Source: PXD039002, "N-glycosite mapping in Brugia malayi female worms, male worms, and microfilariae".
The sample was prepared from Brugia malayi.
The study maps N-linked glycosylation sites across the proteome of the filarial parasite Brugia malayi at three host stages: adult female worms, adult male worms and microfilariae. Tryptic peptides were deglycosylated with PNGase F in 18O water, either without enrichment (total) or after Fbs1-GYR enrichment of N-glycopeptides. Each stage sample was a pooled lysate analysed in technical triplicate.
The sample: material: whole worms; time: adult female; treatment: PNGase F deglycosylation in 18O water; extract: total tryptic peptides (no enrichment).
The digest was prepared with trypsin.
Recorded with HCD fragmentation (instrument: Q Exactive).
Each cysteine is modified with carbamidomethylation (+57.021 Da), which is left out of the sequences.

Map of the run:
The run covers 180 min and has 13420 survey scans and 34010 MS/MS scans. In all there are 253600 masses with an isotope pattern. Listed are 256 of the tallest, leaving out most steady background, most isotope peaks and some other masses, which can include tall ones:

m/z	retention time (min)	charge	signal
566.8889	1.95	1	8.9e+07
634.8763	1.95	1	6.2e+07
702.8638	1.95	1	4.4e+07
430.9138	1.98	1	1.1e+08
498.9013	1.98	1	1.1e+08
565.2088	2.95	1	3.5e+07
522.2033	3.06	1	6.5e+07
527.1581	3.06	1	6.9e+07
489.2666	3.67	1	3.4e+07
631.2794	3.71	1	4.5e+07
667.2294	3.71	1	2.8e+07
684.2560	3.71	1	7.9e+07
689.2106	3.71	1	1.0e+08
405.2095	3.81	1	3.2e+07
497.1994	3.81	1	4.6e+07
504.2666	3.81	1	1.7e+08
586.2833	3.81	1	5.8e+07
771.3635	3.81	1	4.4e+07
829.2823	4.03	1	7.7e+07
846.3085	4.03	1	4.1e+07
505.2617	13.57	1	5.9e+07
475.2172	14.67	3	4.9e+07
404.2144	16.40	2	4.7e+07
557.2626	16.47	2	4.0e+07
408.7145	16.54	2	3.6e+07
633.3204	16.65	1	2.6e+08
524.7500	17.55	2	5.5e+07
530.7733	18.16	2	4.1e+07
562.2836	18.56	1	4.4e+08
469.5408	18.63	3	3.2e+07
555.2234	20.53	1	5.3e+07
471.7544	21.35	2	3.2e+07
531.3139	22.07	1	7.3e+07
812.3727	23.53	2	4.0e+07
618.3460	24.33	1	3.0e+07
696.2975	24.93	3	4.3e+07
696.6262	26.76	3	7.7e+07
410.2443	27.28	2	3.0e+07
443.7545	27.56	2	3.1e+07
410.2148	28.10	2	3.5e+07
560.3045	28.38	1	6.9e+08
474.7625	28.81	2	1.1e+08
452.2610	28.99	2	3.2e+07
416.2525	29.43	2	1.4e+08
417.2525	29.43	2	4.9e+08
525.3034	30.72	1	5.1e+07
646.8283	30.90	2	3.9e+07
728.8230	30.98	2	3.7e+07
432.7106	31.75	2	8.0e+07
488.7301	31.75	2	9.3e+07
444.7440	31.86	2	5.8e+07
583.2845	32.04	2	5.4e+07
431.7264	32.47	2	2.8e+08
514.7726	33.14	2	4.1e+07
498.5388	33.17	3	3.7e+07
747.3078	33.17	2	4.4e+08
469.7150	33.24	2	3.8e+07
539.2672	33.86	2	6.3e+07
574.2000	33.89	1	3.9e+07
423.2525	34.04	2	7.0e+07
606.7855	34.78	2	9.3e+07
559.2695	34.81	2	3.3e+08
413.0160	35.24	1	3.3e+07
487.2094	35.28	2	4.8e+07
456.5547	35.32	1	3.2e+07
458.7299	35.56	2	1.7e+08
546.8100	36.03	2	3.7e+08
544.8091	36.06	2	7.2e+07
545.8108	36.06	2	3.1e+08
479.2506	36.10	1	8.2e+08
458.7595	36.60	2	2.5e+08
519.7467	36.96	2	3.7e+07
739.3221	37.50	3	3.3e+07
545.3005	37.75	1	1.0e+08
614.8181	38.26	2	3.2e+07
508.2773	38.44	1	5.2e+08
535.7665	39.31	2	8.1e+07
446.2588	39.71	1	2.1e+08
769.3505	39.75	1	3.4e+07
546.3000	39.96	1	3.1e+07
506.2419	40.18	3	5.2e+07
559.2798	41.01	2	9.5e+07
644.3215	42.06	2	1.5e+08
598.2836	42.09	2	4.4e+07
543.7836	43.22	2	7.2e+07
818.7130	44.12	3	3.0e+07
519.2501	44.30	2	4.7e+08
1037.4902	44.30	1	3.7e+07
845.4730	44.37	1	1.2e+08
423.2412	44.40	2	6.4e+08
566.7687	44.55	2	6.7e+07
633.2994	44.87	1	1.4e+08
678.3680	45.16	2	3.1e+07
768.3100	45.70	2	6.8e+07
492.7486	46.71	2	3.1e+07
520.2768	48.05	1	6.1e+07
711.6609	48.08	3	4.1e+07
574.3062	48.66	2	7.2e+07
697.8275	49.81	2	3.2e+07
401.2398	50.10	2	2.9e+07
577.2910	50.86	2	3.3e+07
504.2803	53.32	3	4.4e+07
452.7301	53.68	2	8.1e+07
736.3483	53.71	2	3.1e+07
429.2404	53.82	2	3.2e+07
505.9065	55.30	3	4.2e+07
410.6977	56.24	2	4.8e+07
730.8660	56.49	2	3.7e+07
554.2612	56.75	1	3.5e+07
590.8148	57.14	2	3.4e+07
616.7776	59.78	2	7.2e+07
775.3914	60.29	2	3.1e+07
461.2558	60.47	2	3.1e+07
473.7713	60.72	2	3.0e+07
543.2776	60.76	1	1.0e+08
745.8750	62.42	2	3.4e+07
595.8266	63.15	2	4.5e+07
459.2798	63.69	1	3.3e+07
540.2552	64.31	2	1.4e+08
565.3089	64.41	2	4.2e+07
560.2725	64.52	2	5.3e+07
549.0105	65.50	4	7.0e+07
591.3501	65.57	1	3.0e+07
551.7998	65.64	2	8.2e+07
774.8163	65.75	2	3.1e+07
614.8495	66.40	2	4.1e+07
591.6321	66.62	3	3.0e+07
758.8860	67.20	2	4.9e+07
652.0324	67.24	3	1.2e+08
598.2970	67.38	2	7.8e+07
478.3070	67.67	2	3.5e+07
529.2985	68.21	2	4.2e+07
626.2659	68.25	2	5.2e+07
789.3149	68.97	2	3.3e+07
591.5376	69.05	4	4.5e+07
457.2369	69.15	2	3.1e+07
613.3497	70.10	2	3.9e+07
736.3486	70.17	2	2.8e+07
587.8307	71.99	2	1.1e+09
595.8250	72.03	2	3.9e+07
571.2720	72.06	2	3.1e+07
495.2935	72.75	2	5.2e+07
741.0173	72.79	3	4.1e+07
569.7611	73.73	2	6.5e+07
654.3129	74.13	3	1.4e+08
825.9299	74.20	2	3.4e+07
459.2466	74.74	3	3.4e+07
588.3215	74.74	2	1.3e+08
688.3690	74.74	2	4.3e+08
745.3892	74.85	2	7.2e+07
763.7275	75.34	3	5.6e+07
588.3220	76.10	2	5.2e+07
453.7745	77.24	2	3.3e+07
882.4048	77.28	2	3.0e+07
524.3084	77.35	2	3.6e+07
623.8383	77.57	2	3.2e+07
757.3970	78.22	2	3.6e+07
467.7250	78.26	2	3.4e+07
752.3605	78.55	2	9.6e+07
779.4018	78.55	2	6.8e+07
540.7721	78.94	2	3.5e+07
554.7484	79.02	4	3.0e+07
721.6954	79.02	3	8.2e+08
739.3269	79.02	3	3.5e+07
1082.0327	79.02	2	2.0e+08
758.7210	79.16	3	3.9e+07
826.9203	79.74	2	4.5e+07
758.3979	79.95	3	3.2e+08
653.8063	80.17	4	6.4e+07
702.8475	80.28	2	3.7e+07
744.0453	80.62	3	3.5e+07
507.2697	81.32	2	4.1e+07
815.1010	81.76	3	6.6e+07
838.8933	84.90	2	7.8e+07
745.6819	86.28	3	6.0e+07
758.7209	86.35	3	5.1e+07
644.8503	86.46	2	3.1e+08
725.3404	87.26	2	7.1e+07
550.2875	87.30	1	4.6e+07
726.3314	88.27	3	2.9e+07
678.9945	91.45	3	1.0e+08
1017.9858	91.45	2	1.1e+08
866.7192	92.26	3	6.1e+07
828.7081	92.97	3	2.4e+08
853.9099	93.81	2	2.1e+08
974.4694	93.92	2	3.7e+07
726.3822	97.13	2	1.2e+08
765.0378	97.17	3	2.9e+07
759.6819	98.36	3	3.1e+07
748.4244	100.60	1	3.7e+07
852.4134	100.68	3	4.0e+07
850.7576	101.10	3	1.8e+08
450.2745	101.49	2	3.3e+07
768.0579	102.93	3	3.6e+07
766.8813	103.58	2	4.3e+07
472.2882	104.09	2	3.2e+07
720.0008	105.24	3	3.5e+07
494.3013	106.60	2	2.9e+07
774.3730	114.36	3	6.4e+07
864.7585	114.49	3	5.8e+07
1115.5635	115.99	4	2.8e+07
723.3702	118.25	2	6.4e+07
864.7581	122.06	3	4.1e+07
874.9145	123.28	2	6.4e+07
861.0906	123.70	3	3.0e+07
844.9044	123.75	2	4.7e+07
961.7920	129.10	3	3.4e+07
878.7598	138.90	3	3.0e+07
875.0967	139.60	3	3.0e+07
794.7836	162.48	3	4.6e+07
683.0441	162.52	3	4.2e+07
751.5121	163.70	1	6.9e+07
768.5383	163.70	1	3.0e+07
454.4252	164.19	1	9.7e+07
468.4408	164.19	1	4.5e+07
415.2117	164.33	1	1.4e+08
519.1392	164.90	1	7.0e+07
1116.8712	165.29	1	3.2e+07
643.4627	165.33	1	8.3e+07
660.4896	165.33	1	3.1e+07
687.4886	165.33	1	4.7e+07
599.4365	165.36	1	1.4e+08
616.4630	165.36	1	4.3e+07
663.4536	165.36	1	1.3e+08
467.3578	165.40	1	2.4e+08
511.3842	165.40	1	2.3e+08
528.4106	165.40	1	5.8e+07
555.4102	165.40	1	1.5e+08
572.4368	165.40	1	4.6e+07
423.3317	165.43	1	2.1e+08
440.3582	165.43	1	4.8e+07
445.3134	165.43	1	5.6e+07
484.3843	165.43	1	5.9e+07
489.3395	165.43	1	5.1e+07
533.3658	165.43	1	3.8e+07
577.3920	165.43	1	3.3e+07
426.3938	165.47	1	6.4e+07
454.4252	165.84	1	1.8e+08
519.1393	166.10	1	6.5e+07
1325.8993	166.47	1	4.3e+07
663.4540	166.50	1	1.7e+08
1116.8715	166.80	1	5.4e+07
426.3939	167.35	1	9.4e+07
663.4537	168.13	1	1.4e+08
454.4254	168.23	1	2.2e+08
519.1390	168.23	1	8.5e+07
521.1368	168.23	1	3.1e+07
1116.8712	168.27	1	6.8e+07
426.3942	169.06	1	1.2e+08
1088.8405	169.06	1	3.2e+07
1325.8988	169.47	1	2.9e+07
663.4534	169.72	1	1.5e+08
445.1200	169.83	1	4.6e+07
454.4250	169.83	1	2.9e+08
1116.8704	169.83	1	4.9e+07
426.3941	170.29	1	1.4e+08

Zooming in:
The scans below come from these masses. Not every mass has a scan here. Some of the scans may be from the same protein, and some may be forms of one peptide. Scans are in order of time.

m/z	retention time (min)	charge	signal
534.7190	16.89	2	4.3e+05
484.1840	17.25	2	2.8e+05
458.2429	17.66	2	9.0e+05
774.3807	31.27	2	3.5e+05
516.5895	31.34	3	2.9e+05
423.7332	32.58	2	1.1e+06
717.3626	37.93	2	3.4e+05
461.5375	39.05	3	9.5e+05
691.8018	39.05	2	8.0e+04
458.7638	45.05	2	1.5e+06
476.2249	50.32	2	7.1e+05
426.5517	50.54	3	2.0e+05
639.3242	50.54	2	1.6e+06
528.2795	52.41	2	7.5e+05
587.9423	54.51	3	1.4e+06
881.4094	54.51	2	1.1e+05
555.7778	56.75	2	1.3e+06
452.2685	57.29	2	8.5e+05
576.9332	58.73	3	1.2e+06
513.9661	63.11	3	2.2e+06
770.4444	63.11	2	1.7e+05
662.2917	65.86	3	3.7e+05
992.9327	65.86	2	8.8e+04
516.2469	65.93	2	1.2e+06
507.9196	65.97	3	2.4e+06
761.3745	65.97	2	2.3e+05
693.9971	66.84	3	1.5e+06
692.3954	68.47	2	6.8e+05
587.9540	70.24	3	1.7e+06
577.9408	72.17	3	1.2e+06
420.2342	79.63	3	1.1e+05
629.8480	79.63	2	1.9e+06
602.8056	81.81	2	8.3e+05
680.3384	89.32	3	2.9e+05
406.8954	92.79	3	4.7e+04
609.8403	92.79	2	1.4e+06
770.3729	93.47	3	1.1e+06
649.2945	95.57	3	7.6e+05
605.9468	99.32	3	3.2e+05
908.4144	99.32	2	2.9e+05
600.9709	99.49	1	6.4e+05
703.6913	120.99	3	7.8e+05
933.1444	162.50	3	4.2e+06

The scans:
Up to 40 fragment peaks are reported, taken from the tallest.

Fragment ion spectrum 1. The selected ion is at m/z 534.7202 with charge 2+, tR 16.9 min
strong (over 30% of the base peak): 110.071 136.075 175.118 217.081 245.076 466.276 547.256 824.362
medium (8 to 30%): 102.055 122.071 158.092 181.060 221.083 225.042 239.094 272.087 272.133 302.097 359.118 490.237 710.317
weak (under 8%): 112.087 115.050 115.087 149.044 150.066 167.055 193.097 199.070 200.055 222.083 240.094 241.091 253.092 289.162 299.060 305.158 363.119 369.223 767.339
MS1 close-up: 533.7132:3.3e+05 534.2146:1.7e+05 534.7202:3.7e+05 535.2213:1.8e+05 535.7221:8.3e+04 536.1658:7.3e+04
Fragment assignments:
y1 +R	175.118
y3 +GG	289.162
y6 +GGS	490.237
y7 +G	547.256
y8 +Y	710.317
y9 +G	767.339
y10 +G	824.362
b2 +DE	245.076
b3 +G	302.097
b4 +G	359.118
y1-NH3	158.092
y3-NH3	272.133
a2	217.081
internal GG	115.050
Imm-E	102.055
Imm-R-NH3	112.087
Imm-Y	136.075
Possible sequences:
1. DEGGYGGGSGGR (99%)
Protein: BMA-FUST-1, isoform d (Bma-fust-1, A0A1P6BUD3)

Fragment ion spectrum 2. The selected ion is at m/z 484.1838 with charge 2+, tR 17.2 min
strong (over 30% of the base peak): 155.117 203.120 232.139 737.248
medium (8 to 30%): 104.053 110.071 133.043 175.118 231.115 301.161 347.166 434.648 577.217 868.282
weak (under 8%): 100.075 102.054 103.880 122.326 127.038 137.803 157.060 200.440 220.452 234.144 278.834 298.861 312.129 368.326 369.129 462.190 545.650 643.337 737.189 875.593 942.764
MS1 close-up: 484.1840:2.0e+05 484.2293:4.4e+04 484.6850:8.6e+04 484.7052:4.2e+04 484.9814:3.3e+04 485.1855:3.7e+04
Fragment assignments:
y1 +R	175.118
y2 +G	232.139
y3 +N(deam)	347.166
y4 +D	462.190
y5 +D	577.217
y6 +C	737.248
y6²⁺	369.129
y7 +M	868.282
y7²⁺	434.648
b2 +VM	231.115
a2	203.120
Imm-M	104.053
Imm-C(cam)	133.043
Possible sequences:
1. VMCDDN(deam)GR (99%)
Protein: Polyadenylate-binding protein (Bm7261, A0A1P6CAQ7)

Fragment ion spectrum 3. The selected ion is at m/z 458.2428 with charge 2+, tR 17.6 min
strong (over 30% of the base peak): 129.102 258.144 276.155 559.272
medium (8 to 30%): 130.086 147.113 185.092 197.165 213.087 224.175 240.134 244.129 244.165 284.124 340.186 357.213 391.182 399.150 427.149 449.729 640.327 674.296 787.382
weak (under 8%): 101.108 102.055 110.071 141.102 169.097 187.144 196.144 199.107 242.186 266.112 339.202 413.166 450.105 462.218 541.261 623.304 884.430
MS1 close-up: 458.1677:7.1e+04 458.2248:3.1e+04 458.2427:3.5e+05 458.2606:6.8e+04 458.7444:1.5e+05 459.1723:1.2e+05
Fragment assignments:
y1 +K	147.113
y2 +E	276.155
y3 +D	391.182
y4 +A	462.218
y5 +P	559.272
y6 +D	674.296
y7 +L	787.382
b2 +KL	242.186
b3 +D	357.213
b6 +PAD	640.327
y1-H2O	129.102
y1-NH3	130.086
y2-H2O	258.144
y5-H2O	541.261
b2-H2O	224.175
b3-H2O	339.202
b3-NH3	340.186
b6-NH3	623.304
a1	101.108
parent-NH3²⁺	449.729
internal PA-CO	141.102
internal PA	169.097
internal DP-CO	185.092
internal DP	213.087
internal DPA	284.124
internal DPAD	399.150
internal PADE	413.166
Imm-E	102.055
Possible sequences:
1. KLDPADEK (99%)
Protein: eEF-1B gamma (bma-eef-1g, A0A1P6BXP9)

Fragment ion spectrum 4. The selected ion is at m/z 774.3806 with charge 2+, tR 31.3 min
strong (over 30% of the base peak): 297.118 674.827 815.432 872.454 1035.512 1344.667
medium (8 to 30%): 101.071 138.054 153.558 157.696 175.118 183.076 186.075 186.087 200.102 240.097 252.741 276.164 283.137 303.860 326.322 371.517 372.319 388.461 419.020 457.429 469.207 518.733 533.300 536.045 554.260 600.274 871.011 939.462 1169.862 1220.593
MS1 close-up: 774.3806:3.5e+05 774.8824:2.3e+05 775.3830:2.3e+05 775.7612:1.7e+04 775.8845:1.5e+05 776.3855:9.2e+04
Fragment assignments:
y1 +R	175.118
y2 +T	276.164
y5 +TGV	533.300
y8 +PGQ	815.432
y9 +G	872.454
y10 +Y	1035.512
y12 +GQ	1220.593
y13²⁺ +Q	674.827
b2 +AQ	200.102
b2-NH3	183.076
internal QG	186.087
internal PGQ	283.137
Imm-Q	101.071
Possible sequences:
1. AQQGQYGPGQTGVTR (99%)
Protein: Polyadenylate-binding protein (Bm7261, A0A1P6CAQ7)

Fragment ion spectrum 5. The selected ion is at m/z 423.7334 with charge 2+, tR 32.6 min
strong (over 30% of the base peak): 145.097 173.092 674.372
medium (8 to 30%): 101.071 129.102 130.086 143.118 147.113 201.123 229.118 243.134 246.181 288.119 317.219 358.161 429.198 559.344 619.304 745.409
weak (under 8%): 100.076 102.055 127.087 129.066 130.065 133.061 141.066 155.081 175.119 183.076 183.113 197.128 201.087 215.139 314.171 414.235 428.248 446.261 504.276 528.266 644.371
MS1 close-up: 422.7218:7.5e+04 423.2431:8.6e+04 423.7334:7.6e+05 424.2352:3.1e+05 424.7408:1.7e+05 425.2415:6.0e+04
Fragment assignments:
y1 +K	147.113
y2 +V	246.181
y3 +A	317.219
y4 +E	446.261
y5 +L	559.344
y6 +D	674.372
y7 +A	745.409
b2 +TA	173.092
b3 +D	288.119
y1-H2O	129.102
y1-NH3	130.086
y4-H2O	428.248
b2-H2O	155.081
a2	145.097
internal EA-H2O	183.076
internal EA	201.087
internal DL-CO	201.123
internal LE-CO	215.139
internal DL	229.118
internal LE	243.134
internal LEA	314.171
internal DLE	358.161
internal ADLE	429.198
Imm-E	102.055
Possible sequences:
1. TADLEAVK (99%)
Protein: Moesin/ezrin/radixin homolog 1 (Bma-erm-1, A0A0K0J3J0)

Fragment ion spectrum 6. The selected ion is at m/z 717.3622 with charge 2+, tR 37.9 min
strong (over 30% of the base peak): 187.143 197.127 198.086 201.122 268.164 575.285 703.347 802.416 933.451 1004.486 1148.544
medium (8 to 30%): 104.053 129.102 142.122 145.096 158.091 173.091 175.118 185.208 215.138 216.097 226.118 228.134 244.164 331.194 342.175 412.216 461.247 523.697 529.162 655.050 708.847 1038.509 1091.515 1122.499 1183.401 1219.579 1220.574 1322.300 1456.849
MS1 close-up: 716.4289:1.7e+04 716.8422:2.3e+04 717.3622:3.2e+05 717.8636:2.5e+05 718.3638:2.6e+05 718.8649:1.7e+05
Fragment assignments:
y1 +R	175.118
y4 +QGT	461.247
y5 +N	575.285
y6 +Q	703.347
y7 +V	802.416
y8 +M	933.451
y9 +A	1004.486
y10 +S	1091.515
y11 +G	1148.544
y12 +A	1219.579
b2 +LT	215.138
y1-NH3	158.091
b2-H2O	197.127
b3-H2O	268.164
b5-H2O	412.216
a2	187.143
parent-NH3²⁺	708.847
internal TA-CO	145.096
internal TA	173.091
internal AGS-H2O	198.086
internal AGS	216.097
internal VQ	228.134
internal VQN	342.175
Imm-M	104.053
y12+i	1220.574
Possible sequences:
1. LTAGSAMVQNQGTR (99%)
Protein: Polyadenylate-binding protein (Bm7261, A0A1P6CAQ7)

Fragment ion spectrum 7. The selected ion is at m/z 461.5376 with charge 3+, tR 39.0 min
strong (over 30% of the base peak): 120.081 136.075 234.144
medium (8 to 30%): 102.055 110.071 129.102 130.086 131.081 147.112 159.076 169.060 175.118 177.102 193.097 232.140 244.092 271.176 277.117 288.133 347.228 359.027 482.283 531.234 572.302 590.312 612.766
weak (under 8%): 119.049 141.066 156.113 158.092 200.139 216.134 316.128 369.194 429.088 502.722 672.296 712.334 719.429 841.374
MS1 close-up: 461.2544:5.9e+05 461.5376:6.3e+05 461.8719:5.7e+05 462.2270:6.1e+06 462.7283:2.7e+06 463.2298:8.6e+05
Fragment assignments:
y1 +R	175.118
y2 +G	232.140
y4 +HI	482.283
y6 +DD	712.334
y7 +E	841.374
y8²⁺ +Y	502.722
y9²⁺ +G	531.234
y10²⁺ +Y	612.766
b2 +SA	159.076
y1-NH3	158.092
b2-H2O	141.066
a2	131.081
Imm-E	102.055
Imm-H	110.071
Imm-Y	136.075
Possible sequences:
1. SAYGYEDDHIGR (99%)
Protein: BMA-FUST-1, isoform d (Bma-fust-1, A0A1P6BUD3)

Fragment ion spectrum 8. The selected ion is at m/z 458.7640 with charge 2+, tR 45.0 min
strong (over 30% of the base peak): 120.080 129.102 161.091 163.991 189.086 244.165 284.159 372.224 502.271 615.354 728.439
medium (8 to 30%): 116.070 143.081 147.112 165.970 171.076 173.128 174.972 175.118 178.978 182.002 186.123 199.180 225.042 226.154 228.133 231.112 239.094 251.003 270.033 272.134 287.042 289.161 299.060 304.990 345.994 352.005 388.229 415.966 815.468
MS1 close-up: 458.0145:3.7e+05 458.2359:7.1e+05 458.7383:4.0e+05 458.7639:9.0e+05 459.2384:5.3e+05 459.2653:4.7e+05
Fragment assignments:
y1 +R	175.118
y2 +N	289.161
y3 +V	388.229
y4 +N	502.271
y5 +I	615.354
y6 +L	728.439
y7 +S	815.468
b2 +TS	189.086
y2-NH3	272.134
b2-H2O	171.076
b3-H2O	284.159
a2	161.091
Possible sequences:
1. TSLINVNR (99%)
Protein: eEF-1B gamma (bma-eef-1g, A0A1P6BXP9)

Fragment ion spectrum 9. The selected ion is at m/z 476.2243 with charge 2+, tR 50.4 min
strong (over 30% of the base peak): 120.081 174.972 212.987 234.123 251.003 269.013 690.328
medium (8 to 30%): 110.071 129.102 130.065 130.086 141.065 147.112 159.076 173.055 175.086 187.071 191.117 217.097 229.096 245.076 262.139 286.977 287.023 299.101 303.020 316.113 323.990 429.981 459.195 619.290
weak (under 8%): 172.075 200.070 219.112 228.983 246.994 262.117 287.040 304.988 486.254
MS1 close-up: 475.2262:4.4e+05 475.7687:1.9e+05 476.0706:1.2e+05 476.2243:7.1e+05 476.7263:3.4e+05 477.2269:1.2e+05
Fragment assignments:
y1 +K	147.112
y2 +D	262.139
y5 +DEL	619.290
y6 +A	690.328
b2 +NF	262.117
y1-H2O	129.102
y1-NH3	130.086
y4-H2O	486.254
a2	234.123
internal ADE	316.113
Imm-F	120.081
Possible sequences:
1. NFADELDK (95%)
Protein: Polyadenylate-binding protein (Bm7261, A0A1P6CAQ7)

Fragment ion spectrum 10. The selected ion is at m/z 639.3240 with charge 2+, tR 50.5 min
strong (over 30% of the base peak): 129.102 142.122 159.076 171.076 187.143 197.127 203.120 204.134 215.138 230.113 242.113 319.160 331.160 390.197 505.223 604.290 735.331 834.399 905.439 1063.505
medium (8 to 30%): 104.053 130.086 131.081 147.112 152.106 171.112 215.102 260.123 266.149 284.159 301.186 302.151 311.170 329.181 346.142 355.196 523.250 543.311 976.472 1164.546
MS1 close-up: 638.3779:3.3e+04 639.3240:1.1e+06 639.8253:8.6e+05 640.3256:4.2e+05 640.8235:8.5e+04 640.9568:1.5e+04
Fragment assignments:
y1 +K	147.112
y2 +G	204.134
y3 +D	319.160
y4 +A	390.197
y5 +D	505.223
y6 +V	604.290
y7 +M	735.331
y8 +V	834.399
y9 +A	905.439
y10 +A	976.472
y11 +S	1063.505
y12 +T	1164.546
b2 +IT	215.138
b6	543.311
y1-H2O	129.102
y1-NH3	130.086
y11-H2O²⁺	523.250
b2-H2O	197.127
b3-H2O	284.159
b4-H2O	355.196
a2	187.143
internal SA-CO	131.081
internal SA	159.076
internal AV	171.112
internal VD	215.102
internal SAA	230.113
internal TSA-H2O	242.113
internal TSA	260.123
internal AVM	302.151
internal SAAV	329.181
internal TSAA	331.160
internal MVD	346.142
Imm-M	104.053
Possible sequences:
1. ITSAAVMVDADGK (99%)
Protein: Polyadenylate-binding protein (Bm7261, A0A1P6CAQ7)

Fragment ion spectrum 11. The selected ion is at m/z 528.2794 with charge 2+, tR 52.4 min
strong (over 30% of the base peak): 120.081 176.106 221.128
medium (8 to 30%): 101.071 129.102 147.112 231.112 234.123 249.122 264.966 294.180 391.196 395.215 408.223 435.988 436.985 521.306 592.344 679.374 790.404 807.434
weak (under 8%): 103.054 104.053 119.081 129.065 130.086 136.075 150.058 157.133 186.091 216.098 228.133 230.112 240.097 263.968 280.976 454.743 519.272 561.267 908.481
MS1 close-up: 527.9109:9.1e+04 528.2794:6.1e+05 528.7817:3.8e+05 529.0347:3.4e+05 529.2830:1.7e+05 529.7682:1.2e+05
Fragment assignments:
y1 +K	147.112
y2 +F	294.180
y3 +N	408.223
y4 +I	521.306
y5 +A	592.344
y6 +S	679.374
y7 +Q	807.434
y8 +T	908.481
y8²⁺	454.743
b2 +FT	249.122
y1-H2O	129.102
y1-NH3	130.086
y3-NH3	391.196
y7-NH3	790.404
y7-H2O²⁺	395.215
b2-H2O	231.112
a2	221.128
parent-H2O²⁺	519.272
internal QS	216.098
internal IN	228.133
internal TQ	230.112
Imm-Q	101.071
Imm-F	120.081
Possible sequences:
1. FTQSAINFK (99%)
Protein: ATP synthase subunit d, mitochondrial (Bma-atp-5, A0A0J9XXH7)

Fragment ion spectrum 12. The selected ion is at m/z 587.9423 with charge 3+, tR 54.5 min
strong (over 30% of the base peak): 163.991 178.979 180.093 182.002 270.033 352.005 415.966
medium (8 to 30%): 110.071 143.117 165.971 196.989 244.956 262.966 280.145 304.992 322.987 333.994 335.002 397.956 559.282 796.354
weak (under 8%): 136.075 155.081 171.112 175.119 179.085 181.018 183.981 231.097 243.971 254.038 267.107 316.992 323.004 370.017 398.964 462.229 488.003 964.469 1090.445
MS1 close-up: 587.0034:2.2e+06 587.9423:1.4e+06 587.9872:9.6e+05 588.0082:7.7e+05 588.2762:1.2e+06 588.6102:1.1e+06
Fragment assignments:
y1 +R	175.119
y4 +GTE	462.229
y5 +P	559.282
y5²⁺	280.145
y8 +YEL	964.469
y13²⁺	796.354
b2 +AV	171.112
b9	1090.445
a2	143.117
Imm-H	110.071
Imm-Y	136.075
Possible sequences:
1. AVTEMHEYELPGTER (90%)
Protein: Polyadenylate-binding protein (Bm7261, A0A1P6CAQ7)

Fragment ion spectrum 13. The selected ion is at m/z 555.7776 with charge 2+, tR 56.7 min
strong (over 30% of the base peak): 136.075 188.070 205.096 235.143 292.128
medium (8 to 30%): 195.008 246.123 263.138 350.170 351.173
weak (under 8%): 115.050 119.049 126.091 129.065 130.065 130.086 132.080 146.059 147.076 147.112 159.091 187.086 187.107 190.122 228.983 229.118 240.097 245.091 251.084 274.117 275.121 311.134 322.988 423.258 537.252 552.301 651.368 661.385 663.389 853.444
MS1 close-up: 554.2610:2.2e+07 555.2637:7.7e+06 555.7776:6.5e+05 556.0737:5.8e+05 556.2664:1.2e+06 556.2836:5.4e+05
Fragment assignments:
y1 +K	147.112
y3 +YL	423.258
y4 +E	552.301
y5 +V	651.368
y7 +AM	853.444
y1-NH3	130.086
b2-H2O	240.097
b3-H2O	311.134
Imm-Y	136.075
Possible sequences:
1. EQAMVEYLK (99%)
Protein: Moesin/ezrin/radixin homolog 1 (Bma-erm-1, A0A0K0J3J0)

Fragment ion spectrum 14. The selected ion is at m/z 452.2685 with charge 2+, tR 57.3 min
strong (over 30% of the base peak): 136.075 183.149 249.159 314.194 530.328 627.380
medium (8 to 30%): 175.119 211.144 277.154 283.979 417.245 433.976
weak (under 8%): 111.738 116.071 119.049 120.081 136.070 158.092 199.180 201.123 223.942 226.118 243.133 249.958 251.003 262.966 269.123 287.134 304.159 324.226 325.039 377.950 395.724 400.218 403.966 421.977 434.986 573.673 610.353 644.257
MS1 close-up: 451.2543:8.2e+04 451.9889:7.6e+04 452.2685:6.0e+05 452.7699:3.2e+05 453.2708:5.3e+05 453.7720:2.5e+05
Fragment assignments:
y1 +R	175.119
y2 +E	304.159
y3 +I	417.245
y4 +L	530.328
y5 +P	627.380
y5²⁺	314.194
y6²⁺ +Y	395.724
b2 +IY	277.154
y1-NH3	158.092
y2-NH3	287.134
y3-NH3	400.218
y5-NH3	610.353
a2	249.159
internal PL-CO	183.149
internal PL	211.144
internal IE	243.133
internal PLI	324.226
Imm-Y	136.075
Possible sequences:
1. IYPLIER (98%)
Protein: Polyadenylate-binding protein (Bm7261, A0A1P6CAQ7)

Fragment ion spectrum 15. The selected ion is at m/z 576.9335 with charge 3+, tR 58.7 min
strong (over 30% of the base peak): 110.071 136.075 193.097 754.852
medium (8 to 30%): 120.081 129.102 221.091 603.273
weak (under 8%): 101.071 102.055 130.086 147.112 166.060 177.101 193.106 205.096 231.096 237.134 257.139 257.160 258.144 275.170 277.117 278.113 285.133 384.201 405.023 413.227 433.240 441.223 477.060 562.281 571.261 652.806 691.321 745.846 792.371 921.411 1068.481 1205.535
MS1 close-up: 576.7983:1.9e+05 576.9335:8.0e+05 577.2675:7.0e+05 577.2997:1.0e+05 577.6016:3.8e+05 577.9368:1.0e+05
Fragment assignments:
y1 +K	147.112
y2 +Q	275.170
y4 +SA	433.240
y5 +E	562.281
y6 +E	691.321
y7 +T	792.371
y8 +E	921.411
y9 +F	1068.481
y10 +H	1205.535
y10²⁺	603.273
y11²⁺ +V	652.806
y13²⁺ +GF	754.852
b2 +GY	221.091
b3 +G	278.113
y1-H2O	129.102
y1-NH3	130.086
y2-H2O	257.160
y2-NH3	258.144
y13-H2O²⁺	745.846
a2	193.097
parent-NH3³⁺	571.261
internal GF-CO	177.101
internal GF	205.096
internal ET	231.096
internal VH	237.134
internal HF-CO	257.139
internal FE	277.117
internal HF	285.133
internal FVH	384.201
internal GFVH	441.223
Imm-Q	101.071
Imm-E	102.055
Imm-H	110.071
Imm-F	120.081
Imm-Y	136.075
Possible sequences:
1. GYGFVHFETEESAQK (99%)
Protein: Polyadenylate-binding protein (Bm7261, A0A1P6CAQ7)

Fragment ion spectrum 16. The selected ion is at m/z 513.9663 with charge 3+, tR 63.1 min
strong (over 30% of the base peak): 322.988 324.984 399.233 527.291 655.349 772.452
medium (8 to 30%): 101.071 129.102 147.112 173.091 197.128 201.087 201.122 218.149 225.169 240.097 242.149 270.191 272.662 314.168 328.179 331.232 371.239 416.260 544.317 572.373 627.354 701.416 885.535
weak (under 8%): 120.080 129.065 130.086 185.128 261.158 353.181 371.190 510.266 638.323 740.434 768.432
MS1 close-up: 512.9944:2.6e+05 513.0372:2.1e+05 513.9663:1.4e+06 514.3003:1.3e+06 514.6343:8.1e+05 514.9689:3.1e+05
Fragment assignments:
y1 +K	147.112
y2 +A	218.149
y3 +I	331.232
y5 +LQ	572.373
y6 +E	701.416
y7 +A	772.452
y8 +L	885.535
b2 +RL	270.191
b3 +E	399.233
b4 +Q	527.291
b5 +Q	655.349
b5²⁺	328.179
b6 +L	768.432
y1-H2O	129.102
y1-NH3	130.086
y2-NH3	201.122
b4-NH3	510.266
b5-NH3	638.323
a3	371.239
a5	627.354
a6	740.434
internal AE-CO	173.091
internal LA	185.128
internal AE	201.087
internal QL	242.149
internal LAE	314.168
internal LEQ-H2O	353.181
internal LEQ	371.190
Imm-Q	101.071
Possible sequences:
1. RLEQQLAELQIAK (99%)
Protein: Moesin/ezrin/radixin homolog 1 (Bma-erm-1, A0A0K0J3J0)

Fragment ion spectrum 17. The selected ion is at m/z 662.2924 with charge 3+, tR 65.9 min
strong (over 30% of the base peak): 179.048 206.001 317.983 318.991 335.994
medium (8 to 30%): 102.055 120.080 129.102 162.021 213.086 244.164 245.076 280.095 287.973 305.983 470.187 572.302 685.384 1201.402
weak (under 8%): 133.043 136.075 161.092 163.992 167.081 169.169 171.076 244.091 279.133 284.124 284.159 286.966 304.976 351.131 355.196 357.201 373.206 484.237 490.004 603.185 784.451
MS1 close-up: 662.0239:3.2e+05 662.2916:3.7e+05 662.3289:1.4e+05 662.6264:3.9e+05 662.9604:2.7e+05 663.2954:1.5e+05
Fragment assignments:
y2 +PK	244.164
y3 +E	373.206
y5 +AQ	572.302
y6 +L	685.384
y7 +V	784.451
b2 +NE	244.091
b5 +DDE	603.185
b11	1201.402
y1-H2O	129.102
y3-H2O	355.196
y4-NH3	484.237
Imm-E	102.055
Possible sequences:
1. NEDDEPDAADEVLAQEPK (90%)
Protein: eEF-1B gamma (bma-eef-1g, A0A1P6BXP9)

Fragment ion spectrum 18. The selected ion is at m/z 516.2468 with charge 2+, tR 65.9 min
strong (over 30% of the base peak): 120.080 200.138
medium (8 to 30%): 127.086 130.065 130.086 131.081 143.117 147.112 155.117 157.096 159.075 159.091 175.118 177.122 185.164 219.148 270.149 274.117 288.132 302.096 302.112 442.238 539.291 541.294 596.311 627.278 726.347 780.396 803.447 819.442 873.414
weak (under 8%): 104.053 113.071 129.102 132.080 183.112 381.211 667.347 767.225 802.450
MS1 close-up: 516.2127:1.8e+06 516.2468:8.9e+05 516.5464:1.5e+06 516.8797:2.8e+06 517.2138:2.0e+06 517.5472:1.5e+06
Fragment assignments:
y1 +K	147.112
y3 +SF	381.211
y5 +MD	627.278
y6 +V	726.347
y7 +F	873.414
b2 +GT	159.075
y1-H2O	129.102
y1-NH3	130.086
b3-H2O	288.132
a2	131.081
Imm-M	104.053
Imm-F	120.080
Possible sequences:
1. GTFVMDSFK (99%)
Protein: eEF-1B gamma (bma-eef-1g, A0A1P6BXP9)

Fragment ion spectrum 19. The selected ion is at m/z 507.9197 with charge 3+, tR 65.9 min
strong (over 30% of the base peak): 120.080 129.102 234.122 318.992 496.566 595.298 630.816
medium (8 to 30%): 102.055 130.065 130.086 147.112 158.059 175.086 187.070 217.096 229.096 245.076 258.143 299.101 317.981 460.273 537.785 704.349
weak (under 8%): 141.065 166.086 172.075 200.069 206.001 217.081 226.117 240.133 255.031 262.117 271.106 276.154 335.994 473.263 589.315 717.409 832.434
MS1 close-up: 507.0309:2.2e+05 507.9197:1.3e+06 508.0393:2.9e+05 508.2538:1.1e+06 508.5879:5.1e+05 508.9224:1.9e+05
Compared with scan 9, the neutral mass is about 570.30 Da heavier. Shared peaks include scan 9's b2 and y1. Moved by the same mass: scan 9's y2 to 832.434 (y7 here).
Fragment assignments:
y1 +K	147.112
y2 +E	276.154
y4 +AL	460.273
y5 +E	589.315
y6 +K	717.409
y7 +D	832.434
y8²⁺ +L	473.263
y9²⁺ +E	537.785
y10²⁺ +D	595.298
y11²⁺ +A	630.816
y12²⁺ +F	704.349
b2 +NF	262.117
y1-H2O	129.102
y1-NH3	130.086
y2-H2O	258.143
a2	234.122
internal AD	187.070
internal DE-CO	217.081
internal DE	245.076
Imm-E	102.055
Imm-F	120.080
Possible sequences:
1. NFADELDKEALEK (99%)
Protein: Polyadenylate-binding protein (Bm7261, A0A1P6CAQ7)

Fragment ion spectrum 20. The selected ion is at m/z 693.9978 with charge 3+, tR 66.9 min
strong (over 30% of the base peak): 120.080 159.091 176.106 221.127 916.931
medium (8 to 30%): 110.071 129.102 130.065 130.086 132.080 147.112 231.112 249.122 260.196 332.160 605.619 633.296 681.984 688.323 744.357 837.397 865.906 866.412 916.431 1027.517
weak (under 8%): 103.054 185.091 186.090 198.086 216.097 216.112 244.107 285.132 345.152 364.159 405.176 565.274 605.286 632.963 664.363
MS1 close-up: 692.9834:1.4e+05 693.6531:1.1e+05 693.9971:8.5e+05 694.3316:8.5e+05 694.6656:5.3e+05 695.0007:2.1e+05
Fragment assignments:
y1 +K	147.112
y2 +L	260.196
y5 +FQE	664.363
y8 +PEH	1027.517
y13²⁺	744.357
y14²⁺ +W	837.397
y15²⁺ +G	865.906
y16²⁺ +T	916.431
b2 +FT	249.122
y1-H2O	129.102
y1-NH3	130.086
b2-H2O	231.112
b3-H2O	332.160
a2	221.127
parent-NH3³⁺	688.323
internal TN-H2O	198.086
internal TN	216.097
internal GW-CO	216.112
internal GW	244.107
internal HF	285.132
internal TGW	345.152
internal PEH	364.159
internal FQE	405.176
Imm-H	110.071
Imm-F	120.080
Imm-W	159.091
y15²⁺+i	866.412
y16²⁺+i	916.931
Possible sequences:
1. FTTGWGSTNTPEHFQELK (90%)
Protein: ATP synthase subunit d, mitochondrial (Bma-atp-5, A0A0J9XXH7)

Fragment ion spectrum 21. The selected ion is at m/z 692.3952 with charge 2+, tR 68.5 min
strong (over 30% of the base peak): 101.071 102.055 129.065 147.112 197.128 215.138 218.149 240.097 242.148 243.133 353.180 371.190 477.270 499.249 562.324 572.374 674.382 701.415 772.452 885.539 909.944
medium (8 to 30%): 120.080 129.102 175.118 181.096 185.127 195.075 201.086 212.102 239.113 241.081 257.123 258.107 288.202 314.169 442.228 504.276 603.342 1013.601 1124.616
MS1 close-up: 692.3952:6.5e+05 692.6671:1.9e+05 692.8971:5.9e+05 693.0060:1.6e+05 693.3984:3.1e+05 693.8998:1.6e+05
Against scan 16, the neutral mass is about 156.10 Da lighter. Recurring here: scan 16's y1, y2, y5, y6, y7 and y8. Moved by the same mass: that scan's b3 to 243.133 (b2 here), b4 to 371.190 (b3 here), b5 to 499.249 (b4 here).
Fragment assignments:
y1 +K	147.112
y2 +A	218.149
y5 +LQI	572.374
y6 +E	701.415
y7 +A	772.452
y8 +L	885.539
y9 +Q	1013.601
b2 +LE	243.133
b3 +Q	371.190
b4 +Q	499.249
y1-H2O	129.102
y10-NH3	1124.616
y10-H2O²⁺	562.324
b3-H2O	353.180
a2	215.138
internal LAE	314.169
internal QLAE	442.228
Imm-Q	101.071
Imm-E	102.055
Possible sequences:
1. LEQQLAELQIAK (99%)
Protein: Moesin/ezrin/radixin homolog 1 (Bma-erm-1, A0A0K0J3J0)

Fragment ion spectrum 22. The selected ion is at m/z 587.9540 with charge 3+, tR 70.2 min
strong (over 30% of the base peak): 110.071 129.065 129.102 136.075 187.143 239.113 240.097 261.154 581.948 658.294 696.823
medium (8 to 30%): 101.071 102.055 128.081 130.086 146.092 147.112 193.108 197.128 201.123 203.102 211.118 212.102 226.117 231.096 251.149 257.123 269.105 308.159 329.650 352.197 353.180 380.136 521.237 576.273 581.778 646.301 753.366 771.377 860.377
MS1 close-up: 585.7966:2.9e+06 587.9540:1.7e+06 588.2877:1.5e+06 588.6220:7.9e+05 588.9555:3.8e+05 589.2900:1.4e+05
Fragment assignments:
y1 +K	147.112
y2 +N	261.154
y4 +ME	521.237
y5 +H	658.294
y5²⁺	329.650
y6 +L	771.377
y9²⁺ +YDL	581.778
y10²⁺ +E	646.301
y11²⁺ +T	696.823
y12²⁺ +L	753.366
b2 +QQ	257.123
y1-H2O	129.102
y1-NH3	130.086
b2-H2O	239.113
b2-NH3	240.097
b3-H2O	352.197
b3-NH3	353.180
b7-H2O	860.377
a1	101.071
parent-H2O³⁺	581.948
internal TE-CO	203.102
internal TE	231.096
internal LH	251.149
internal HM	269.105
Imm-E	102.055
Imm-H	110.071
Imm-Y	136.075
Possible sequences:
1. QQLTEYDLLHMENK (99%)
Protein: Moesin/ezrin/radixin homolog 1 (Bma-erm-1, A0A0K0J3J0)

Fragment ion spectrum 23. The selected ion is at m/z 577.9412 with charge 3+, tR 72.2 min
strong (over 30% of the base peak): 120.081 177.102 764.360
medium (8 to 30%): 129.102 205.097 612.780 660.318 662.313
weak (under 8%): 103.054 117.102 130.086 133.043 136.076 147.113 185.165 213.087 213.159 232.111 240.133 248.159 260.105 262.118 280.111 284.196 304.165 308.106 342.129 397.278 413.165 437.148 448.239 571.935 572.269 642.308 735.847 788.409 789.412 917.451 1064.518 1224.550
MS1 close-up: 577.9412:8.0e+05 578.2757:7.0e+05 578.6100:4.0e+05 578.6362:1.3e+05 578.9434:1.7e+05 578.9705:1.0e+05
Fragment assignments:
y1 +K	147.113
y2 +T	248.159
y4 +EA	448.239
y6 +PD	660.318
y7 +K	788.409
y8 +E	917.451
y9 +F	1064.518
y10 +C	1224.550
y10²⁺	612.780
y11²⁺ +V	662.313
y12²⁺ +F	735.847
y13²⁺ +G	764.360
b2 +GF	205.097
b3 +G	262.118
y1-H2O	129.102
y1-NH3	130.086
y6-H2O	642.308
a2	177.102
parent-H2O³⁺	571.935
parent-NH3³⁺	572.269
internal PD	213.087
internal VC-CO	232.111
internal VC	260.105
internal CF-CO	280.111
internal GFV	304.165
internal CF	308.106
internal PDE	342.129
internal PDEA	413.165
internal CFE	437.148
Imm-F	120.081
Imm-C(cam)	133.043
y7+i	789.412
Possible sequences:
1. GFGFVCFEKPDEATK (99%)
Protein: Polyadenylate-binding protein (Bm7261, A0A1P6CAQ7)

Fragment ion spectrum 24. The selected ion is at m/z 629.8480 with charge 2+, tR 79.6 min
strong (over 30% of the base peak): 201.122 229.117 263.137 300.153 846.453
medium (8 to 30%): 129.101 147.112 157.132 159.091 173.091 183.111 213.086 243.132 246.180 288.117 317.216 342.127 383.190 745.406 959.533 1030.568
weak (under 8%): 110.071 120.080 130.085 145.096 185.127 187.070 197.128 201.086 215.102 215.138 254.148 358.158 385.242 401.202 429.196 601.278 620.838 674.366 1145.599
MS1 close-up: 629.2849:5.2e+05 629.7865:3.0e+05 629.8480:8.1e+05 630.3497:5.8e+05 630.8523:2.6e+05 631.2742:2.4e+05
Relative to scan 5, the neutral mass is about 412.23 Da heavier. Recurring here: that scan's y1, y2, y3, y6 and y7.
Fragment assignments:
y1 +K	147.112
y2 +V	246.180
y3 +A	317.216
y6 +DLE	674.366
y7 +A	745.406
y8 +T	846.453
y9 +L	959.533
y10 +A	1030.568
y11 +D	1145.599
b2 +LD	229.117
b3 +A	300.153
y1-H2O	129.101
y1-NH3	130.085
a2	201.122
parent-H2O²⁺	620.838
internal TA-CO	145.096
internal AL-CO	157.132
internal TA	173.091
internal AL	185.127
internal DA	187.070
internal LT-H2O	197.128
internal EA	201.086
internal LT	215.138
internal LE	243.132
internal TAD	288.117
internal DLE	358.158
internal DALT	401.202
internal ADLE	429.196
Possible sequences:
1. LDALTADLEAVK (99%)
Protein: Moesin/ezrin/radixin homolog 1 (Bma-erm-1, A0A0K0J3J0)

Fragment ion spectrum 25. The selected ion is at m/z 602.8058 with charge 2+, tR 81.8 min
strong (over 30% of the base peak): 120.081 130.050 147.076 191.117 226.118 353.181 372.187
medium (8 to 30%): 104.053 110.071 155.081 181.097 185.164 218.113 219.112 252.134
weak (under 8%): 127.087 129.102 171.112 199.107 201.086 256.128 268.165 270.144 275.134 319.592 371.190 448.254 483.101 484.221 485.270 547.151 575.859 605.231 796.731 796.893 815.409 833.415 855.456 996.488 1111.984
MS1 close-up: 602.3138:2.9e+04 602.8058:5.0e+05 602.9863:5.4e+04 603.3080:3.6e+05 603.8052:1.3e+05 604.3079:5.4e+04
Fragment assignments:
y1 +Q	147.076
y2 +A	218.113
y3 +G	275.134
y4 +P	372.187
y5 +I	485.270
y9	855.456
b2 +AF	219.112
b8	833.415
y1-NH3	130.050
y2-NH3	201.086
b8-H2O	815.409
a2	191.117
internal PG-CO	127.087
internal PG	155.081
internal PT-CO	171.112
internal PT-H2O	181.097
internal PT	199.107
internal PGA	226.118
internal PTA-H2O	252.134
internal IPG	268.165
internal PTA	270.144
internal PTAT	371.190
Imm-M	104.053
Imm-F	120.081
Possible sequences:
1. AFMPTATIPGAQ (99%)
Protein: Polyadenylate-binding protein (Bm7261, A0A1P6CAQ7)

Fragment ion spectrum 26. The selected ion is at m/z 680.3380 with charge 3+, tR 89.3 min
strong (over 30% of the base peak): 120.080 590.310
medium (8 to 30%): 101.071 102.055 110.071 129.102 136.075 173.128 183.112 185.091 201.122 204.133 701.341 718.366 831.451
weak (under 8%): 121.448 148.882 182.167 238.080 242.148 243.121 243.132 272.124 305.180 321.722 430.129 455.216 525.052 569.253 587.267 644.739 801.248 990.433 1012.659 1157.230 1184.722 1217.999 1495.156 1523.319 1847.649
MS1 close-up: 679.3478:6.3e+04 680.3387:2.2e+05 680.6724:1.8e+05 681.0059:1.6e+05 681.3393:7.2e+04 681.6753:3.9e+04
Fragment assignments:
y2 +GK	204.133
y3 +T	305.180
y6 +PST	590.310
y7 +Q	718.366
y8 +I	831.451
b2 +VT	201.122
b9	990.433
y1-H2O	129.102
y7-NH3	701.341
b2-H2O	183.112
a2	173.128
internal PS	185.091
internal IQ	242.148
internal EL	243.132
Imm-Q	101.071
Imm-E	102.055
Imm-F	120.080
Possible sequences:
1. VTTMDAELEFAIQPSTTGK (90%)
Protein: Moesin/ezrin/radixin homolog 1 (Bma-erm-1, A0A0K0J3J0)

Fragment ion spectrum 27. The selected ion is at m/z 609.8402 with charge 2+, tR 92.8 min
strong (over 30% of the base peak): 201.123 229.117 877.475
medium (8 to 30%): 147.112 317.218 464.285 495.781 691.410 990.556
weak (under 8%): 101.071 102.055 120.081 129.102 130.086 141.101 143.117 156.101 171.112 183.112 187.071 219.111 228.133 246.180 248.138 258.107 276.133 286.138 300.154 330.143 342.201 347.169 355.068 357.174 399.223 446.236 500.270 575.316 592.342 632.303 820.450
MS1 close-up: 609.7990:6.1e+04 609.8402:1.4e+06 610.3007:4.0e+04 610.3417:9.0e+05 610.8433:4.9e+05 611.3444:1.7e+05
Fragment assignments:
y1 +K	147.112
y2 +V	246.180
y3 +A	317.218
y4 +F	464.285
y5 +Q	592.342
y6 +V	691.410
y7 +E	820.450
y8 +G	877.475
y9 +L	990.556
y9²⁺	495.781
b2 +DI	229.117
b3 +L	342.201
b4 +G	399.223
y1-H2O	129.102
y1-NH3	130.086
y5-NH3	575.316
a2	201.123
internal LG-CO	143.117
internal LG	171.112
internal GE	187.071
internal FA	219.111
internal VQ	228.133
internal QF-CO	248.138
internal QF	276.133
internal GEV	286.138
internal LGE	300.154
internal QFA	347.169
internal EVQ	357.174
internal VQFA	446.236
Imm-Q	101.071
Imm-E	102.055
Imm-F	120.081
Possible sequences:
1. DILGEVQFAVK (99%)
Protein: eEF-1B gamma (bma-eef-1g, A0A1P6BXP9)

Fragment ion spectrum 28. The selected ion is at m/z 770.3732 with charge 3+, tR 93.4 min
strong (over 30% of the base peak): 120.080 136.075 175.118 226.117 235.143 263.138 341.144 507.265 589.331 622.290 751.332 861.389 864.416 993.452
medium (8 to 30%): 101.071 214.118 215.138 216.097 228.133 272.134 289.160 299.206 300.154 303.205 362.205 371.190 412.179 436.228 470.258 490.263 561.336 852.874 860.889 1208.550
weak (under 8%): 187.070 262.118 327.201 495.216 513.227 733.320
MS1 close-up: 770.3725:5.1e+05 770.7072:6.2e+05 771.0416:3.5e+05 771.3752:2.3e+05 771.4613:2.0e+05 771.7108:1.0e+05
Fragment assignments:
y1 +R	175.118
y2 +N	289.160
y3 +F	436.228
y4 +A	507.265
y5 +D	622.290
y6 +E	751.332
y7 +L	864.416
y8 +E	993.452
y10 +SQ	1208.550
y15²⁺	860.889
b2 +VY	263.138
b3 +V	362.205
b6 +GGL	589.331
y2-NH3	272.134
y6-H2O	733.320
a2	235.143
a6	561.336
internal DA	187.070
internal VGG	214.118
internal SQ	216.097
internal PQ	226.117
internal GGL	228.133
internal FN	262.118
internal VGGL	327.201
internal PQD	341.144
internal QEL	371.190
internal PQDA	412.179
internal PQDAT	513.227
Imm-Q	101.071
Imm-F	120.080
Imm-Y	136.075
y15²⁺+i	861.389
Possible sequences:
1. VYVGGLPQDATSQELEDAFNR (99%)
Protein: RRM domain-containing protein (Bm11223, A0A4E9FS83)

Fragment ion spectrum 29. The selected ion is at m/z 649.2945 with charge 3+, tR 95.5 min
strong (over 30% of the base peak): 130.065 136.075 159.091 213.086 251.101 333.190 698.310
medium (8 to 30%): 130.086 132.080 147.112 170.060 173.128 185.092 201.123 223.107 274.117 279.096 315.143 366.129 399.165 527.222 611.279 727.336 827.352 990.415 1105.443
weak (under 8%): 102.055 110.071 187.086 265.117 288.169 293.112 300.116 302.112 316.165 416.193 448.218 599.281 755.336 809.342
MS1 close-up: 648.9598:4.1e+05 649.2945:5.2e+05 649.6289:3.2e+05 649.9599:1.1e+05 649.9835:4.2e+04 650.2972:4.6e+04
Fragment assignments:
y1 +K	147.112
y2 +W	333.190
y3 +D	448.218
y4 +Y	611.279
y5 +S	698.310
y6 +E	827.352
y7 +Y	990.415
y8 +D	1105.443
b2 +LS	201.123
b5 +PDW	599.281
b6 +Q	727.336
y1-NH3	130.086
y2-NH3	316.165
y6-H2O	809.342
a2	173.128
internal SP	185.092
internal PD	213.086
internal SY-CO	223.107
internal SY	251.101
internal YE-CO	265.117
internal DW-CO	274.117
internal DY	279.096
internal YE	293.112
internal SPD	300.116
internal DW	302.112
internal WQ	315.143
internal SYD	366.129
internal PDW	399.165
internal PDWQ	527.222
internal PDWQID	755.336
Imm-E	102.055
Imm-Y	136.075
Imm-W	159.091
Possible sequences:
1. LSPDWQIDYESYDWK picked at isotope +1 (99%)
Protein: eEF-1B gamma (bma-eef-1g, A0A1P6BXP9)

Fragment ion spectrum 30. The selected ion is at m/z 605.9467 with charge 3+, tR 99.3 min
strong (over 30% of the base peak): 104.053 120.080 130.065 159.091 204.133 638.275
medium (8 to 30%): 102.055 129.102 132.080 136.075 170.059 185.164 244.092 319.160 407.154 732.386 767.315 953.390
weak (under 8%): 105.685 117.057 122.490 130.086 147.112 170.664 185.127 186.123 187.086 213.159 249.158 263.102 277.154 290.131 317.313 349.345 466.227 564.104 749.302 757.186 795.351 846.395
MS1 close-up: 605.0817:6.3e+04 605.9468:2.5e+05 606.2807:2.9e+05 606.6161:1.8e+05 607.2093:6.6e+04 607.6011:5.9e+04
Fragment assignments:
y1 +K	147.112
y2 +G	204.133
y3 +D	319.160
y4 +F	466.227
y6 +GD	638.275
y7 +E	767.315
y8 +W	953.390
b2 +LV	213.159
b6	732.386
y1-H2O	129.102
y1-NH3	130.086
y2-H2O	186.123
y7-H2O	749.302
b7-NH3	846.395
a2	185.164
internal NE	244.092
internal YL-CO	249.158
internal DF	263.102
internal YL	277.154
internal NEY	407.154
Imm-E	102.055
Imm-M	104.053
Imm-F	120.080
Imm-Y	136.075
Imm-W	159.091
Possible sequences:
1. LVNEYLMWEGDFDGK (99%)
Protein: eEF-1B gamma (bma-eef-1g, A0A1P6BXP9)

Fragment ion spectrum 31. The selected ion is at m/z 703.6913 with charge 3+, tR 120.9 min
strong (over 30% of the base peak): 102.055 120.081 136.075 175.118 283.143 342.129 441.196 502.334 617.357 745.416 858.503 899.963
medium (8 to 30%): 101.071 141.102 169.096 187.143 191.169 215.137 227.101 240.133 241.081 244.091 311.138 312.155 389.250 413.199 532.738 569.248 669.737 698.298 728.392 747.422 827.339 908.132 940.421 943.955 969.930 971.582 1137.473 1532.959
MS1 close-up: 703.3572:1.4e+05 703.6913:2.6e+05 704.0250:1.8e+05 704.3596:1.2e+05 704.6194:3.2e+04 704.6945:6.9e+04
Fragment assignments:
y1 +R	175.118
y3 +TL	389.250
y4 +I	502.334
y5 +D	617.357
y6 +Q	745.416
y7 +I	858.503
y8 +I	971.582
b2 +FY	311.138
b9	1137.473
y6-NH3	728.392
a2	283.143
internal IT-CO	187.143
internal IT	215.137
internal PE	227.101
internal QD	244.091
internal PED	342.129
internal PEDV	441.196
internal PEDVQE	698.298
Imm-Q	101.071
Imm-E	102.055
Imm-F	120.081
Imm-Y	136.075
Possible sequences:
1. FYPEDVQEEIIQDITLR picked at isotope +1 (99%)
Protein: Moesin/ezrin/radixin homolog 1 (Bma-erm-1, A0A0K0J3J0)

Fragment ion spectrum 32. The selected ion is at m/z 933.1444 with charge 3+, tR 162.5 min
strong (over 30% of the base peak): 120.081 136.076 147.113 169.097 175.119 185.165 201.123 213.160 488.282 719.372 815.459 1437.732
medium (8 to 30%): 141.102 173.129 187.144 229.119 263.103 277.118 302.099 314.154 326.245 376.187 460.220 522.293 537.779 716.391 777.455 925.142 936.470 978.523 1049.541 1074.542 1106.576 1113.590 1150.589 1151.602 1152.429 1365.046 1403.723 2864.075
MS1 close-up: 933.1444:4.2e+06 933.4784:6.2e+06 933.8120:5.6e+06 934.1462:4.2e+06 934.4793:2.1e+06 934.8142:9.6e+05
Fragment assignments:
y1 +R	175.119
y4 +EAI	488.282
y6 +LD	716.391
y7 +V	815.459
y8 +Y	978.523
y9 +Q	1106.576
y12 +PAY	1437.732
y12²⁺	719.372
b3-H2O	314.154
internal PAYQ	460.220
Imm-Y	136.076
Possible sequences:
1. MSLADISVAMDLLPAYQYVLDEAIR (90%)
Protein: eEF-1B gamma (bma-eef-1g, A0A1P6BXP9)

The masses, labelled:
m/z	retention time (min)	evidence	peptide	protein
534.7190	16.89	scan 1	DEGGYGGGSGGR	Bma-fust-1
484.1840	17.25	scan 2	VMCDDN(deam)GR	Polyadenylate-binding protein (A0A1P6CAQ7)
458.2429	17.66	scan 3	KLDPADEK	bma-eef-1g
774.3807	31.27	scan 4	AQQGQYGPGQTGVTR	Polyadenylate-binding protein (A0A1P6CAQ7)
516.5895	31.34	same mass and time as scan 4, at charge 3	AQQGQYGPGQTGVTR	Polyadenylate-binding protein (A0A1P6CAQ7)
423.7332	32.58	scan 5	TADLEAVK	Bma-erm-1
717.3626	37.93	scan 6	LTAGSAMVQNQGTR	Polyadenylate-binding protein (A0A1P6CAQ7)
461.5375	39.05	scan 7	SAYGYEDDHIGR	Bma-fust-1
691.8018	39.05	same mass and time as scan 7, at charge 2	SAYGYEDDHIGR	Bma-fust-1
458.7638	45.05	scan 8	TSLINVNR	bma-eef-1g
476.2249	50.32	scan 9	NFADELDK	Polyadenylate-binding protein (A0A1P6CAQ7)
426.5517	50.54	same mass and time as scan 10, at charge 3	ITSAAVMVDADGK	Polyadenylate-binding protein (A0A1P6CAQ7)
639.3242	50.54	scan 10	ITSAAVMVDADGK	Polyadenylate-binding protein (A0A1P6CAQ7)
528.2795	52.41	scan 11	FTQSAINFK	Bma-atp-5
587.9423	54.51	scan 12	AVTEMHEYELPGTER	Polyadenylate-binding protein (A0A1P6CAQ7)
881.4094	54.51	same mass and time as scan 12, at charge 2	AVTEMHEYELPGTER	Polyadenylate-binding protein (A0A1P6CAQ7)
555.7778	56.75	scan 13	EQAMVEYLK	Bma-erm-1
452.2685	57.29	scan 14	IYPLIER	Polyadenylate-binding protein (A0A1P6CAQ7)
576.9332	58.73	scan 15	GYGFVHFETEESAQK	Polyadenylate-binding protein (A0A1P6CAQ7)
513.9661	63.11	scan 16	RLEQQLAELQIAK	Bma-erm-1
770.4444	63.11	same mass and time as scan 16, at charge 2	RLEQQLAELQIAK	Bma-erm-1
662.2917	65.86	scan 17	NEDDEPDAADEVLAQEPK	bma-eef-1g
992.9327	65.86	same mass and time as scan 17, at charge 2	NEDDEPDAADEVLAQEPK	bma-eef-1g
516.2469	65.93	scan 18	GTFVMDSFK	bma-eef-1g
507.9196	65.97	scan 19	NFADELDKEALEK	Polyadenylate-binding protein (A0A1P6CAQ7)
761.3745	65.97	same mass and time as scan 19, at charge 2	NFADELDKEALEK	Polyadenylate-binding protein (A0A1P6CAQ7)
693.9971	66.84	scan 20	FTTGWGSTNTPEHFQELK	Bma-atp-5
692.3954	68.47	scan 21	LEQQLAELQIAK	Bma-erm-1
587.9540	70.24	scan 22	QQLTEYDLLHMENK	Bma-erm-1
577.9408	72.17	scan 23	GFGFVCFEKPDEATK	Polyadenylate-binding protein (A0A1P6CAQ7)
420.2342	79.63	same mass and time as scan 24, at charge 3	LDALTADLEAVK	Bma-erm-1
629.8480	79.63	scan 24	LDALTADLEAVK	Bma-erm-1
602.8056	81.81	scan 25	AFMPTATIPGAQ	Polyadenylate-binding protein (A0A1P6CAQ7)
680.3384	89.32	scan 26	VTTMDAELEFAIQPSTTGK	Bma-erm-1
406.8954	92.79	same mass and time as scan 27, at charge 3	DILGEVQFAVK	bma-eef-1g
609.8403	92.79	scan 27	DILGEVQFAVK	bma-eef-1g
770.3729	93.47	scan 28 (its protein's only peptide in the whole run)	VYVGGLPQDATSQELEDAFNR	RRM domain-containing protein (A0A4E9FS83) (rests on one peptide)
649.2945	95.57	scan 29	LSPDWQIDYESYDWK picked at isotope +1	bma-eef-1g
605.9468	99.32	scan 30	LVNEYLMWEGDFDGK	bma-eef-1g
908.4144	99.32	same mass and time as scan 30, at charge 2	LVNEYLMWEGDFDGK	bma-eef-1g
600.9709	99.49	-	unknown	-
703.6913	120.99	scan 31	FYPEDVQEEIIQDITLR picked at isotope +1	Bma-erm-1
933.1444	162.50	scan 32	MSLADISVAMDLLPAYQYVLDEAIR	bma-eef-1g

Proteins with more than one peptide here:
- Scans 1 and 7: 2 peptides of BMA-FUST-1, isoform d (Bma-fust-1, A0A1P6BUD3). These scans cover residues 146-157 and 397-408 of its 568 residues.
- Scans 2, 4, 6, 9, 10, 12, 14, 15, 19, 23 and 25: 11 peptides of Polyadenylate-binding protein (Bm7261, A0A1P6CAQ7). These scans cover residues 147-161, 205-217, 225-237, 255-269, 335-342, 345-359, 431-442, 493-507, 515-528 and 598-604 of its 655 residues.
- Scans 3, 8, 17, 18, 27, 29, 30 and 32: 8 peptides of eEF-1B gamma (bma-eef-1g, A0A1P6BXP9). These scans cover residues 140-172, 185-195, 246-263, 274-282, 374-396 and 400-414 of its 423 residues.
- Scans 5, 13, 16, 21, 22, 24, 26 and 31: 8 peptides of Moesin/ezrin/radixin homolog 1 (Bma-erm-1, A0A0K0J3J0). These scans cover residues 10-28, 85-101, 186-194, 368-380, 511-522 and 525-538 of its 566 residues.
- Scans 11 and 20: 2 peptides of ATP synthase subunit d, mitochondrial (Bma-atp-5, A0A0J9XXH7). These scans cover residues 6-14 and 157-174 of its 191 residues.